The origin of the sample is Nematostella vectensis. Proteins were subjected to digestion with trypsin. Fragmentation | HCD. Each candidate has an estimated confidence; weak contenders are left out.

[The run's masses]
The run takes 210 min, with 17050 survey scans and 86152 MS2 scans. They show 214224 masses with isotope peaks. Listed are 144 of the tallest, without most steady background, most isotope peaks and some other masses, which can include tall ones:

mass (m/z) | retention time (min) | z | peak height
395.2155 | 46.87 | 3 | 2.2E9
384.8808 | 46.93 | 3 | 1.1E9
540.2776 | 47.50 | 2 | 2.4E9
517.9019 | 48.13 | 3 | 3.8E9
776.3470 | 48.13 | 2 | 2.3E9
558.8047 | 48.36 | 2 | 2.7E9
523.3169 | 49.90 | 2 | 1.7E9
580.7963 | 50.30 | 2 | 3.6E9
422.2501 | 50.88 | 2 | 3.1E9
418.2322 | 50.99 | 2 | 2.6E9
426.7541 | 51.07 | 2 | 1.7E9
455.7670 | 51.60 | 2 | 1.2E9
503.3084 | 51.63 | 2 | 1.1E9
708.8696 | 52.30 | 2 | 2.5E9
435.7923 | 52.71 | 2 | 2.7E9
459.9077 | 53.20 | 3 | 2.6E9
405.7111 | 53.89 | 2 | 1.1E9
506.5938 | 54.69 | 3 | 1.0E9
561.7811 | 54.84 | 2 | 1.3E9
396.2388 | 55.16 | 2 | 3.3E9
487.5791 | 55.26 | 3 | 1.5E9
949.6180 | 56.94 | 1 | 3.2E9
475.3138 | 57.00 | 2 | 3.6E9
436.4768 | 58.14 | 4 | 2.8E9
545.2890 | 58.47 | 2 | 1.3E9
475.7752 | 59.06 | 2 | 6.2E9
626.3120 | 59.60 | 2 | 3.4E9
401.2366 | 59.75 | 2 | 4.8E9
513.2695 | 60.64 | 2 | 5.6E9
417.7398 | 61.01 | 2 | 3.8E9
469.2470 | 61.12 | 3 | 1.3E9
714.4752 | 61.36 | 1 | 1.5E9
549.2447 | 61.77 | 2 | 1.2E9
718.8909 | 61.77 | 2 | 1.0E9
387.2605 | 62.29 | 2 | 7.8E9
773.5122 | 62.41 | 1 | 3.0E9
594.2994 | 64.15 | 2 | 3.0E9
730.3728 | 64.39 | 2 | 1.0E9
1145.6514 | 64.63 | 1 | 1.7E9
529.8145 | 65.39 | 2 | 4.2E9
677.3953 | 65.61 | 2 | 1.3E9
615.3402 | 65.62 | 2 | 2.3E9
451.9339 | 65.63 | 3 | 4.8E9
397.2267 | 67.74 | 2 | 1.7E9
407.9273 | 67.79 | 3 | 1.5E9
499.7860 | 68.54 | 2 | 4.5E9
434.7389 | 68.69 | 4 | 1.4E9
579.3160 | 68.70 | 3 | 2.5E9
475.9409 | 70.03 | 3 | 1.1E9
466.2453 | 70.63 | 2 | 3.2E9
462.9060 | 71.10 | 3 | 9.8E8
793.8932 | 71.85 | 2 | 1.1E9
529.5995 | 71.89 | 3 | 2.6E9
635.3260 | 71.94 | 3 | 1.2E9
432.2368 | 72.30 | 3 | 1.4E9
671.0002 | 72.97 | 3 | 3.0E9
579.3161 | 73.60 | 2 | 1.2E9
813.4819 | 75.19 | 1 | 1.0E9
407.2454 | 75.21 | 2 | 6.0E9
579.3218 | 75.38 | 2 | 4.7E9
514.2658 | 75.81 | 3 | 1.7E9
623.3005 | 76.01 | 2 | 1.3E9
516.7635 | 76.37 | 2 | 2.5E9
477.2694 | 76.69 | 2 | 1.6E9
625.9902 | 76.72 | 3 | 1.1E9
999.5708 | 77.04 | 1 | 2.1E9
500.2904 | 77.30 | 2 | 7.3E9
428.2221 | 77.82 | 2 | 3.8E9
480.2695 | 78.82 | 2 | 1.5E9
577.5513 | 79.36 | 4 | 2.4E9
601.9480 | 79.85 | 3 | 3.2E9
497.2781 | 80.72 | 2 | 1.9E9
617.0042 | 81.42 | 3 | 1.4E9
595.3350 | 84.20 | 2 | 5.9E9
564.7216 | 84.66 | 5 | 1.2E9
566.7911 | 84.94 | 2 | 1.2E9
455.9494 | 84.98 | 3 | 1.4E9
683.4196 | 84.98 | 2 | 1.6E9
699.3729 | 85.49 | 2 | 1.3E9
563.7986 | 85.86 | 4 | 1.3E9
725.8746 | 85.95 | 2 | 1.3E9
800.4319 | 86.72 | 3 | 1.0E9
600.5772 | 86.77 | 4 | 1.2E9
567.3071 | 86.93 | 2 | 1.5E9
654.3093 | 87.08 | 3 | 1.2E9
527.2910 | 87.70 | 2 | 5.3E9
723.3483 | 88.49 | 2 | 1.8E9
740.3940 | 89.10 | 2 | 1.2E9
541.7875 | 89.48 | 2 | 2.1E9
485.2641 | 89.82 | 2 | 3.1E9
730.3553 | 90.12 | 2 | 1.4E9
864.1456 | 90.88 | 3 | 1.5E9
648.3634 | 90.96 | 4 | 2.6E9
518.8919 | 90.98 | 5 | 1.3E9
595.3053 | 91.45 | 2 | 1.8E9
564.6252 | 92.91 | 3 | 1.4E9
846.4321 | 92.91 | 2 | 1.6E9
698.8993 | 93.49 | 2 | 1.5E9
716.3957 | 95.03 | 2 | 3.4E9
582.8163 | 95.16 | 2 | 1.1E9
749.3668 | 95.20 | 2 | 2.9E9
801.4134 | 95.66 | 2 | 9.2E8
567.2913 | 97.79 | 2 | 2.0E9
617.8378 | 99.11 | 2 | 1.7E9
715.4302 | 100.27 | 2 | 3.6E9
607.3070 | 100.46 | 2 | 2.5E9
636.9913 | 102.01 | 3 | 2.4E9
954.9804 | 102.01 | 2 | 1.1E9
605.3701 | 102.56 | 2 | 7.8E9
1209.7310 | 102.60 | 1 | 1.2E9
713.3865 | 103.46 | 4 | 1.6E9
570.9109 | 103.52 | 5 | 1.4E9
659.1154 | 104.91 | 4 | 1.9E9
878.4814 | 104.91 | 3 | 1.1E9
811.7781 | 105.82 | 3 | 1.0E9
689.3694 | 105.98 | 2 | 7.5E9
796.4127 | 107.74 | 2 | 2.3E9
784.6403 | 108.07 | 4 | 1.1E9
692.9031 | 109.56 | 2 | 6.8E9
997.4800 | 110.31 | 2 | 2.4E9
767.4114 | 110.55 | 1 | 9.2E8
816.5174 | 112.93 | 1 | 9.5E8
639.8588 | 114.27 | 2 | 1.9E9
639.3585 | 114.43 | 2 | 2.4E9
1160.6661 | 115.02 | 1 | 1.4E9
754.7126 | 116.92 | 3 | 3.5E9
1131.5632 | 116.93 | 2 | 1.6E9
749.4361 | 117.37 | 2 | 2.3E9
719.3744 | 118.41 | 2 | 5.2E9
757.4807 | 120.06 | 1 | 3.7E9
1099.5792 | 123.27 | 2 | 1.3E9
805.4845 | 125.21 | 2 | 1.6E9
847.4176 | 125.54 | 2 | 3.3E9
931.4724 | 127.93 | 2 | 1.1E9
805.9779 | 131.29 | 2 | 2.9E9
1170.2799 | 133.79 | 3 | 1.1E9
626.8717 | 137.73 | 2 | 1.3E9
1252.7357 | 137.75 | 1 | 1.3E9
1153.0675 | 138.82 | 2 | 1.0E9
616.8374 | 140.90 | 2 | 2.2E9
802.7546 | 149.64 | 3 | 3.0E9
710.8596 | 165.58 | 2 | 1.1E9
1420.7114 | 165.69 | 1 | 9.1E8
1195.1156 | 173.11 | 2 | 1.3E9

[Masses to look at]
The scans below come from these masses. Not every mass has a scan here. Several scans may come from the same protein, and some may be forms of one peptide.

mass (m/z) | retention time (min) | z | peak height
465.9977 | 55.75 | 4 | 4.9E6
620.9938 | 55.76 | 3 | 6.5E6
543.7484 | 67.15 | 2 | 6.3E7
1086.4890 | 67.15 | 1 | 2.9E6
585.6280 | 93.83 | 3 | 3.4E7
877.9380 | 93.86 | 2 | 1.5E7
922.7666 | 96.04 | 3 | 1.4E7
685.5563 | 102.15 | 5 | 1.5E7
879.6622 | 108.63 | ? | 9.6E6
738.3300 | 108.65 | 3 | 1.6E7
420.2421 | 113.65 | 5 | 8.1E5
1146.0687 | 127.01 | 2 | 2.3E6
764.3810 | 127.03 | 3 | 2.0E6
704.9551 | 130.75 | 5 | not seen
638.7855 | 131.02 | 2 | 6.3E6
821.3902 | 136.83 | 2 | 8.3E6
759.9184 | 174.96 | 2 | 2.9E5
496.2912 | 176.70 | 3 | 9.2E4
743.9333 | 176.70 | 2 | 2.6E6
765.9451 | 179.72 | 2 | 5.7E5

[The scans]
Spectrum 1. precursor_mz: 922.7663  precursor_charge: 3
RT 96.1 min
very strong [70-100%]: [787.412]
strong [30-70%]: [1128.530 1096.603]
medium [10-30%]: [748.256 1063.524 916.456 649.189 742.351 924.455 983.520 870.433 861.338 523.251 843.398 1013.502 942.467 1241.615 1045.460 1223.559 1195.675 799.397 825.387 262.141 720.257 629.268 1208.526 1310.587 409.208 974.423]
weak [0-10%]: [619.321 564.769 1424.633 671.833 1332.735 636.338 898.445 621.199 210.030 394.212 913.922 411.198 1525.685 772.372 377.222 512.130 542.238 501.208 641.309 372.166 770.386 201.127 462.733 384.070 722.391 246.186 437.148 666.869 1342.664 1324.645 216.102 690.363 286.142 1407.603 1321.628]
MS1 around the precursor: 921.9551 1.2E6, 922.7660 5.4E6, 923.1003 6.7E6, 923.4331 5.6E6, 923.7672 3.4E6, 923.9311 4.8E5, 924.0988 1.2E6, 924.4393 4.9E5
Peak assignments: 377.22 is y3; 619.32 is y5; 690.36 is y6; 787.41 is y7; 394.21 is y7^2; 916.46 is y8; 1063.52 is y9; 1223.56 is y10; 1310.59 is y11; 1424.63 is y12; 1525.69 is y13; 372.17 is b3; 501.21 is b4; 629.27 is b5; 742.35 is b6; 843.40 is b7; 942.47 is b8; 1013.50 is b9; 1128.53 is b10; 564.77 is b10^2; 1241.62 is b11; 1342.66 is b12; 671.83 is b12^2; 772.37 is b14^2; 770.39 is y7-NH3; 898.45 is y8-H2O; 1407.60 is y12-NH3; 825.39 is b7-H2O; 924.46 is b8-H2O; 462.73 is b8-H2O^2; 1324.65 is b12-H2O; 286.14 is internal VAD; 411.20 is internal PANQ; 437.15 is internal C[Carbamidomethyl]FE; 542.24 is internal PANQM; 641.31 is internal PANQMV
Proposed peptide: AYHEQLTVADITNSC[Carbamidomethyl]FEPANQMVK
Est. probability: 0.99

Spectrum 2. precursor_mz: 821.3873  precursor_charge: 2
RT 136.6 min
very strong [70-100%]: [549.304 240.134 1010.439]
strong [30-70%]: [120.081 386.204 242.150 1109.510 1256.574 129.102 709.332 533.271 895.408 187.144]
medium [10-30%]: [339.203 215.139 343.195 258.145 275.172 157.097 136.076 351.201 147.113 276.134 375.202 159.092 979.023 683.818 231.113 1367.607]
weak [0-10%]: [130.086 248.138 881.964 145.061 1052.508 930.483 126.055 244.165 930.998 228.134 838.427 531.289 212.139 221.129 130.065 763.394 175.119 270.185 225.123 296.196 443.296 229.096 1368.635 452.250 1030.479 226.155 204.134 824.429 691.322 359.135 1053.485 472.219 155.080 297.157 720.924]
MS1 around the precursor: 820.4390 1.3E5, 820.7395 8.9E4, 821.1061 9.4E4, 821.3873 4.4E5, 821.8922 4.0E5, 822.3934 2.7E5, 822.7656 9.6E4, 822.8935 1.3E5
Peak assignments: 147.11 is y1; 351.20 is y3; 452.25 is y4; 549.30 is y5; 709.33 is y6; 895.41 is y7; 1010.44 is y8; 1109.51 is y9; 1256.57 is y10; 145.06 is b1; 258.15 is b2; 386.20 is b3; 533.27 is b4; 129.10 is y1-H2O; 130.09 is y1-NH3; 531.29 is y5-H2O; 691.32 is y6-H2O; 1367.61 is y11-NH3; 683.82 is y11-H2O^2; 240.13 is b2-H2O; 242.15 is internal IQ; 248.14 is internal QF-CO; 276.13 is internal QF; 359.14 is internal C[Carbamidomethyl]PT; 375.20 is internal QFV; 120.08 is immonium F; 159.09 is immonium W
Proposed peptide: [Carbamyl]-TIQFVDWC[Carbamidomethyl]PTGFK
Est. probability: 0.90

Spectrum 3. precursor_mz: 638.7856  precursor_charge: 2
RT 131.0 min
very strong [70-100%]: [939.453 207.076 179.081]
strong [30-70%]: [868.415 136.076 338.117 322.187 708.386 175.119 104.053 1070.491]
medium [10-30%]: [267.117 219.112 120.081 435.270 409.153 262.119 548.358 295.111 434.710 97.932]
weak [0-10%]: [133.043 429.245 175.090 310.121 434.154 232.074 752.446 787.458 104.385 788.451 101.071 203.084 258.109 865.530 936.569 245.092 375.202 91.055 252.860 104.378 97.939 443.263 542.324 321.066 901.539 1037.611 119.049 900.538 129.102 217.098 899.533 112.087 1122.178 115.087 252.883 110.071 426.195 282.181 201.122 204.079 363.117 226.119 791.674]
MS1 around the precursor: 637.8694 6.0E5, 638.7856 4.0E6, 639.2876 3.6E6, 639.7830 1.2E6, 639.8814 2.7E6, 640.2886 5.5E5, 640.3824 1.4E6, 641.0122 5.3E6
Peak assignments: 175.12 is y1; 322.19 is y2; 435.27 is y3; 548.36 is y4; 708.39 is y5; 868.42 is y6; 434.71 is y6^2; 939.45 is y7; 1070.49 is y8; 207.08 is b1; 338.12 is b2; 409.15 is b3; 426.20 is y6-NH3^2; 179.08 is a1; 310.12 is a2; 175.09 is internal MA-CO; 203.08 is internal MA; 204.08 is internal AC[Carbamidomethyl]-CO; 232.07 is internal AC[Carbamidomethyl]; 321.07 is internal C[Carbamidomethyl]C[Carbamidomethyl]; 363.12 is internal MAC[Carbamidomethyl]; 434.15 is internal C[Carbamidomethyl]C[Carbamidomethyl]L; 104.05 is immonium M; 112.09 is immonium R-NH3; 120.08 is immonium F; 133.04 is immonium C(cam); 136.08 is immonium Y
Proposed peptide: [Carbamyl]-YMAC[Carbamidomethyl]C[Carbamidomethyl]LLFR
Est. probability: 0.90

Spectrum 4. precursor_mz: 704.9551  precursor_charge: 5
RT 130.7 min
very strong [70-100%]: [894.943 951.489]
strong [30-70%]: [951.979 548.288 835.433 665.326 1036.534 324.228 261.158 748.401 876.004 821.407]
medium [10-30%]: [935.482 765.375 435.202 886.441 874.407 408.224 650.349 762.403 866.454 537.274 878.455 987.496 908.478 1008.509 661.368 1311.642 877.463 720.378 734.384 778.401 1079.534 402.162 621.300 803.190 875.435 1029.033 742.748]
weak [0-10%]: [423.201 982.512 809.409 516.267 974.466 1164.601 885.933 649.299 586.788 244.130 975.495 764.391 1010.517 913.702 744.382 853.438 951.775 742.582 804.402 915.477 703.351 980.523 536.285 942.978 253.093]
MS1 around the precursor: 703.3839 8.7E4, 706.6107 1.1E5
Peak assignments: 435.20 is y3; 548.29 is y4; 661.37 is y5; 748.40 is y6; 835.43 is y7; 982.51 is y8; 874.41 is b8; 987.50 is b9; 586.79 is b11^2; 915.48 is b16^2; 764.39 is b14-H2O^2
Proposed peptide: KLADQC[Carbamidomethyl]TGLQGFLIFHSFGGGTGSGFSSLLMER isolated at M+2
Est. probability: 0.90

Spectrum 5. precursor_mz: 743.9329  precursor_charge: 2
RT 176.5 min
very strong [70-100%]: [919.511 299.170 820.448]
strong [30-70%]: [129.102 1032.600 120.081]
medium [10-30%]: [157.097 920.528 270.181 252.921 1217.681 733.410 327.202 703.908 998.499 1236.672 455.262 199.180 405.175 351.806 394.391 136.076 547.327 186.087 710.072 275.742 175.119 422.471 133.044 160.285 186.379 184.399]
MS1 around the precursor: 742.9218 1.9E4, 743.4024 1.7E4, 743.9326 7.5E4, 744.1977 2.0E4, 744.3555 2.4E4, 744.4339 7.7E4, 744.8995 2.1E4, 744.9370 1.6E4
Peak assignments: 175.12 is y1; 547.33 is y5; 733.41 is y7; 820.45 is y8; 919.51 is y9; 1032.60 is y10; 1217.68 is y12; 157.10 is b1; 270.18 is b2; 327.20 is b3; 455.26 is b4; 129.10 is a1; 186.09 is internal GQ; 299.17 is internal IGQ
Proposed peptide: [Carbamyl]-LIGQIVSSVTASLR
Est. probability: 0.85

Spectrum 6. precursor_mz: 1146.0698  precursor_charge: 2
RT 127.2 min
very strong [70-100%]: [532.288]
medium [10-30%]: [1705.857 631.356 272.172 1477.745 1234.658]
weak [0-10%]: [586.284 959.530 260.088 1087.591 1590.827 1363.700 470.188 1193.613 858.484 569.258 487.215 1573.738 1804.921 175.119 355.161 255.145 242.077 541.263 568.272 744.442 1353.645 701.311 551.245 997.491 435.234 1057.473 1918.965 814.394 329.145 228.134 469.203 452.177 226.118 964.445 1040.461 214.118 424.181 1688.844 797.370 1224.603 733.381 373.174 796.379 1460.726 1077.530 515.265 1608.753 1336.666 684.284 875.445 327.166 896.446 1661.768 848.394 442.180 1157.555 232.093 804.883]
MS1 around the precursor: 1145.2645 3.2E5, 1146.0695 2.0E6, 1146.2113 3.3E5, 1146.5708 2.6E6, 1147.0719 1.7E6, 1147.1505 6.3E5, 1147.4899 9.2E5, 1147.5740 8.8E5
Peak assignments: 175.12 is y1; 272.17 is y2; 435.23 is y3; 532.29 is y4; 631.36 is y5; 744.44 is y6; 858.48 is y7; 959.53 is y8; 1087.59 is y9; 1234.66 is y10; 1363.70 is y11; 1477.75 is y12; 1590.83 is y13; 1705.86 is y14; 1804.92 is y15; 1918.97 is y16; 260.09 is b3; 373.17 is b4; 487.22 is b5; 586.28 is b6; 701.31 is b7; 814.39 is b8; 1057.47 is b10; 255.15 is y2-NH3; 515.27 is y4-NH3; 1460.73 is y12-NH3; 242.08 is b3-H2O; 355.16 is b4-H2O; 469.20 is b5-H2O; 470.19 is b5-NH3; 568.27 is b6-H2O; 569.26 is b6-NH3; 684.28 is b7-NH3; 796.38 is b8-H2O; 797.37 is b8-NH3; 1040.46 is b10-NH3; 232.09 is a3; 214.12 is internal NV; 228.13 is internal LN; 329.15 is internal NVD
Proposed peptide: DGSLNVDLNEFQTNLVPYPR
Est. probability: 0.99

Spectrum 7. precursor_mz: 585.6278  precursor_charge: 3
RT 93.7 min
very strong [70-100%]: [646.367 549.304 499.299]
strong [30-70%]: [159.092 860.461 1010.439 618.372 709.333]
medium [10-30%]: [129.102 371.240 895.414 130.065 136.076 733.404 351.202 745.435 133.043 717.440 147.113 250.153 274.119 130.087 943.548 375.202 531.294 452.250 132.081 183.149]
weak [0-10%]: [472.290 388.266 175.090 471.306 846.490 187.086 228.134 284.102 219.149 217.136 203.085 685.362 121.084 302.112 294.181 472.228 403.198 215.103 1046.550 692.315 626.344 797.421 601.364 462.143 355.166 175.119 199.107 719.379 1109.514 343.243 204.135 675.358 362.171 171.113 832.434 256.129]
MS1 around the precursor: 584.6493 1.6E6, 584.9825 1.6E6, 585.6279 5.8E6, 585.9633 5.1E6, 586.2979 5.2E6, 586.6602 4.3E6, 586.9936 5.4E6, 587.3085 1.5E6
Relative to scan 2, this peptide measures about 113.10 Da heavier. The peaks in common include that scan's y1, y3, y4, y5, y6, y7, y8 and y9. Shifted by that mass: scan 2's b2 to 371.24 (b3 here), b3 to 499.30 (b4 here), b4 to 646.37 (b5 here).
Peak assignments: 147.11 is y1; 294.18 is y2; 351.20 is y3; 452.25 is y4; 549.30 is y5; 709.33 is y6; 355.17 is y6^2; 895.41 is y7; 1010.44 is y8; 1109.51 is y9; 371.24 is b3; 499.30 is b4; 250.15 is b4^2; 646.37 is b5; 745.44 is b6; 860.46 is b7; 1046.55 is b8; 129.10 is y1-H2O; 130.09 is y1-NH3; 531.29 is y5-H2O; 343.24 is a3; 471.31 is a4; 618.37 is a5; 717.44 is a6; 171.11 is internal PT-CO; 199.11 is internal PT; 215.10 is internal VD; 256.13 is internal PTG; 274.12 is internal DW-CO; 302.11 is internal DW; 362.17 is internal FVD; 375.20 is internal QFV; 403.20 is internal PTGF; 462.14 is internal DWC[Carbamidomethyl]; 133.04 is immonium C(cam); 159.09 is immonium W
Proposed peptide: RTIQFVDWC[Carbamidomethyl]PTGFK
Est. probability: 0.99

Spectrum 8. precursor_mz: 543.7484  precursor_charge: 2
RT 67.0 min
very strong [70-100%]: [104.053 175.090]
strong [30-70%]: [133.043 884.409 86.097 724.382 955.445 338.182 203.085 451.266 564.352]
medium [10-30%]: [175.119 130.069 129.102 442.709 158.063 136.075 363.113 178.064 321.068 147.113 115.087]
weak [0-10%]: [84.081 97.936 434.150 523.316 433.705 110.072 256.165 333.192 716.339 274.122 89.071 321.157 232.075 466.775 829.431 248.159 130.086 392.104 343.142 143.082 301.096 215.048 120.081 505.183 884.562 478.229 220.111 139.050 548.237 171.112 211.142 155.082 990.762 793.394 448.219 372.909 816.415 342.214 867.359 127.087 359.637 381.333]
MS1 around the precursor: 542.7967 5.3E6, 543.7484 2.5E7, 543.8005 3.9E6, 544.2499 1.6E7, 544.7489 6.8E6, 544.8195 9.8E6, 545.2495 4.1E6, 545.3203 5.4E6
Peak assignments: 175.12 is y1; 338.18 is y2; 451.27 is y3; 564.35 is y4; 724.38 is y5; 884.41 is y6; 442.71 is y6^2; 955.45 is y7; 478.23 is y7^2; 203.09 is b2; 363.11 is b3; 321.16 is y2-NH3; 175.09 is a2; 232.08 is internal AC[Carbamidomethyl]; 274.12 is internal C[Carbamidomethyl]L; 321.07 is internal C[Carbamidomethyl]C[Carbamidomethyl]; 392.10 is internal AC[Carbamidomethyl]C[Carbamidomethyl]; 434.15 is internal C[Carbamidomethyl]C[Carbamidomethyl]L; 86.10 is immonium L/I; 104.05 is immonium M; 133.04 is immonium C(cam); 136.08 is immonium Y
Proposed peptide: MAC[Carbamidomethyl]C[Carbamidomethyl]LLYR
Est. probability: 0.99

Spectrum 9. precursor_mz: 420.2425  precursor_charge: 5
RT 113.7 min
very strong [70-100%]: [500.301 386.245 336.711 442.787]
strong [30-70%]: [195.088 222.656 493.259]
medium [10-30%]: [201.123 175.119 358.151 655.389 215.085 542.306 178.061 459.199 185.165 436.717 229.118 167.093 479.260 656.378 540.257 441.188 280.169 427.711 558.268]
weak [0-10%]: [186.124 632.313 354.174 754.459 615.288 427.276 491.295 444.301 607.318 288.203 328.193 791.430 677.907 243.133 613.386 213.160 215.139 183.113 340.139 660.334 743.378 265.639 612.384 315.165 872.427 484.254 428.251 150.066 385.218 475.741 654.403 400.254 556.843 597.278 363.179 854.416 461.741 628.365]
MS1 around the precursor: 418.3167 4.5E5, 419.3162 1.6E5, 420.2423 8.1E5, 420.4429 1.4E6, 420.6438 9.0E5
Peak assignments: 175.12 is y1; 288.20 is y2; 444.30 is y3; 222.66 is y3^2; 280.17 is y4^2; 336.71 is y5^2; 386.25 is y6^2; 442.79 is y7^2; 500.30 is y8^2; 556.84 is y9^2; 613.39 is y10^2; 677.91 is y11^2; 195.09 is b2; 358.15 is b3; 459.20 is b4; 558.27 is b5; 615.29 is b6; 743.38 is b7; 872.43 is b8; 436.72 is b8^2; 493.26 is b9^2; 607.32 is b11^2; 427.28 is y3-NH3; 542.31 is y4-NH3; 654.40 is y5-H2O; 655.39 is y5-NH3; 754.46 is y6-NH3; 491.30 is y8-H2O^2; 340.14 is b3-H2O; 441.19 is b4-H2O; 540.26 is b5-H2O; 597.28 is b6-H2O; 854.42 is b8-H2O; 427.71 is b8-H2O^2; 484.25 is b9-H2O^2; 167.09 is a2; 183.11 is internal TV-H2O; 185.17 is internal LV-CO; 186.12 is internal GK; 201.12 is internal TV; 213.16 is internal LV; 215.14 is internal EI-CO; 229.12 is internal ID; 243.13 is internal EI; 315.17 is internal GKE; 385.22 is internal LDR; 428.25 is internal GKEI
Proposed peptide: GHYTVGKEIIDLVLDRIR
Est. probability: 0.50
Other candidates: GHYTVGKELIDLVLDRIR 0.50
The sequence fits with Ile and with Leu.

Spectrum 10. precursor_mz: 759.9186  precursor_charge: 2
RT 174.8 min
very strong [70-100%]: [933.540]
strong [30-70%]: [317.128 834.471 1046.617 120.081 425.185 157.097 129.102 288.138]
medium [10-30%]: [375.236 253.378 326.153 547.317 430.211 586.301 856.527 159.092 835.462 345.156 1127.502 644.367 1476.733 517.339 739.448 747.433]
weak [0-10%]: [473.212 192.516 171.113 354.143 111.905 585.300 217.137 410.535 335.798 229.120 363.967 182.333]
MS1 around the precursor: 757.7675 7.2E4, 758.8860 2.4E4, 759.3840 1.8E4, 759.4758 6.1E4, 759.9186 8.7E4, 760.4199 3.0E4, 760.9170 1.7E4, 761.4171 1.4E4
Peak assignments: 375.24 is y3; 547.32 is y5; 747.43 is y7; 834.47 is y8; 933.54 is y9; 1046.62 is y10; 157.10 is b1; 288.14 is b2; 345.16 is b3; 473.21 is b4; 586.30 is b5; 129.10 is a1; 317.13 is internal MGQ; 430.21 is internal MGQI
Proposed peptide: [Carbamyl]-LMGQIVSSITASLR
Est. probability: 0.90

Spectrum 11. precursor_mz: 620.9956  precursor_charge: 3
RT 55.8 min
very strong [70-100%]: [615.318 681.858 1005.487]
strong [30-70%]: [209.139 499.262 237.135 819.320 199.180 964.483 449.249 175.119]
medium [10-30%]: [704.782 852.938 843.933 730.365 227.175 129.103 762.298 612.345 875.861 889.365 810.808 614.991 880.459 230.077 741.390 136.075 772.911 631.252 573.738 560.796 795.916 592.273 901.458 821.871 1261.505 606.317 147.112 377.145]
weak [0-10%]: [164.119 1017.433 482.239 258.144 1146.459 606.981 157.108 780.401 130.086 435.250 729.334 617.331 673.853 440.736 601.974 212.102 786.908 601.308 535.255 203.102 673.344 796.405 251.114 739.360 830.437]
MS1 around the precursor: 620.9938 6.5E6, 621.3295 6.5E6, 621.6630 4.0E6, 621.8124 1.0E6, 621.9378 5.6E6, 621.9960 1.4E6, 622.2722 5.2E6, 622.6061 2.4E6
Peak assignments: 175.12 is y1; 617.33 is y5; 780.40 is y6; 964.48 is y8; 560.80 is y9^2; 681.86 is y11^2; 795.92 is y13^2; 852.94 is y14^2; 499.26 is b4; 612.35 is b5; 741.39 is b6; 449.25 is b7^2; 673.34 is b11^2; 730.37 is b12^2; 786.91 is b13^2; 843.93 is b14^2; 157.11 is y1-H2O; 482.24 is b4-NH3; 880.46 is b7-NH3; 440.74 is b7-NH3^2; 614.99 is prec-H2O^3; 615.32 is prec-NH3^3; 136.08 is immonium Y
Proposed peptide: RNLDIERPSYTNLNR
Est. probability: 0.99

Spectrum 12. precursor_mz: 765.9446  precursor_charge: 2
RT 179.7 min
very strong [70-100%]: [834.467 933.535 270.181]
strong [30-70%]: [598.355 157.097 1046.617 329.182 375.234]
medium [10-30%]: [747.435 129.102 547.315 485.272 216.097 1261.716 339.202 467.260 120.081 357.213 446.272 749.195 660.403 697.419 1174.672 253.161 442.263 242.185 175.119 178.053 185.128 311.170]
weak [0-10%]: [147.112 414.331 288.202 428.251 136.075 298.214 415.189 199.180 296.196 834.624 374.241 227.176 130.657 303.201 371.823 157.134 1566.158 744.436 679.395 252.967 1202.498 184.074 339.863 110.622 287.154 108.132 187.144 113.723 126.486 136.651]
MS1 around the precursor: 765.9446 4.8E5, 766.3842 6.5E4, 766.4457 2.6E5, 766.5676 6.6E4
Peak assignments: 175.12 is y1; 288.20 is y2; 375.23 is y3; 446.27 is y4; 547.32 is y5; 660.40 is y6; 747.44 is y7; 834.47 is y8; 933.54 is y9; 1046.62 is y10; 1174.67 is y11; 1261.72 is y12; 157.10 is b1; 270.18 is b2; 357.21 is b3; 485.27 is b4; 598.36 is b5; 697.42 is b6; 339.20 is b3-H2O; 467.26 is b4-H2O; 129.10 is a1; 242.19 is a2; 216.10 is internal SQ; 311.17 is internal ISQ-H2O; 329.18 is internal ISQ; 428.25 is internal SQLV; 442.26 is internal ISQL
Proposed peptide: [Carbamyl]-LISQLVSSITASLR
Est. probability: 0.90

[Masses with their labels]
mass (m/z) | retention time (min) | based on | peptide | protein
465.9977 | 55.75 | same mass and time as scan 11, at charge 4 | RNLDIERPSYTNLNR | a variant or close relative of Tubulin alpha chain (A7SDY3)
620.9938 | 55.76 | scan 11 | RNLDIERPSYTNLNR | a variant or close relative of Tubulin alpha chain (A7SDY3)
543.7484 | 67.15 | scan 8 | MAC[Carbamidomethyl]C[Carbamidomethyl]LLYR | Tubulin alpha chain (A7SDY3)
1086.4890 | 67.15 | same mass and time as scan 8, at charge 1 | MAC[Carbamidomethyl]C[Carbamidomethyl]LLYR | Tubulin alpha chain (A7SDY3)
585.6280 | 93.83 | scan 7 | RTIQFVDWC[Carbamidomethyl]PTGFK | Tubulin alpha chain (A7SDY3)
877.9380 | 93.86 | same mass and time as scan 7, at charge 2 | RTIQFVDWC[Carbamidomethyl]PTGFK | Tubulin alpha chain (A7SDY3)
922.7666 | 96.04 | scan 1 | AYHEQLTVADITNSC[Carbamidomethyl]FEPANQMVK | a variant or close relative of Tubulin alpha chain (A7SDY3)
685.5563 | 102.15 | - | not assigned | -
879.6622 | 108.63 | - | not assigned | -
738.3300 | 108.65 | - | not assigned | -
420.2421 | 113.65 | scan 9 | GHYTVGKEIIDLVLDRIR (I or L uncertain) | Tubulin alpha chain (A7SDY3)
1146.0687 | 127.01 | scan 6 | DGSLNVDLNEFQTNLVPYPR | a variant or close relative of Tubulin alpha chain (A7SDY3)
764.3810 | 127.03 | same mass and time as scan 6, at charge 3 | DGSLNVDLNEFQTNLVPYPR | a variant or close relative of Tubulin alpha chain (A7SDY3)
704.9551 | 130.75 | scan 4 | KLADQC[Carbamidomethyl]TGLQGFLIFHSFGGGTGSGFSSLLMER isolated at M+2 | Tubulin alpha chain (A7SDY3)
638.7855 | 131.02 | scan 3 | [Carbamyl]-YMAC[Carbamidomethyl]C[Carbamidomethyl]LLFR | a variant or close relative of Tubulin alpha chain (A7SDY3)
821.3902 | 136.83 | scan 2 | [Carbamyl]-TIQFVDWC[Carbamidomethyl]PTGFK | Tubulin alpha chain (A7SDY3)
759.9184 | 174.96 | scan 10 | [Carbamyl]-LMGQIVSSITASLR | a variant or close relative of Tubulin alpha chain (A7SDY3)
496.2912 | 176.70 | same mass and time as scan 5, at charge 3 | [Carbamyl]-LIGQIVSSVTASLR | a variant or close relative of Tubulin alpha chain (A7SDY3)
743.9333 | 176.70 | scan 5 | [Carbamyl]-LIGQIVSSVTASLR | a variant or close relative of Tubulin alpha chain (A7SDY3)
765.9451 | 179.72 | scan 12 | [Carbamyl]-LISQLVSSITASLR | a variant or close relative of Tubulin alpha chain (A7SDY3)

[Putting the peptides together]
- Scans 1, 2, 3, 4, 5, 6, 7, 8, 9, 10, 11 and 12: 12 peptides of Tubulin alpha chain (NEMVEDRAFT_v1g244590, A7SDY3) or of its close relatives.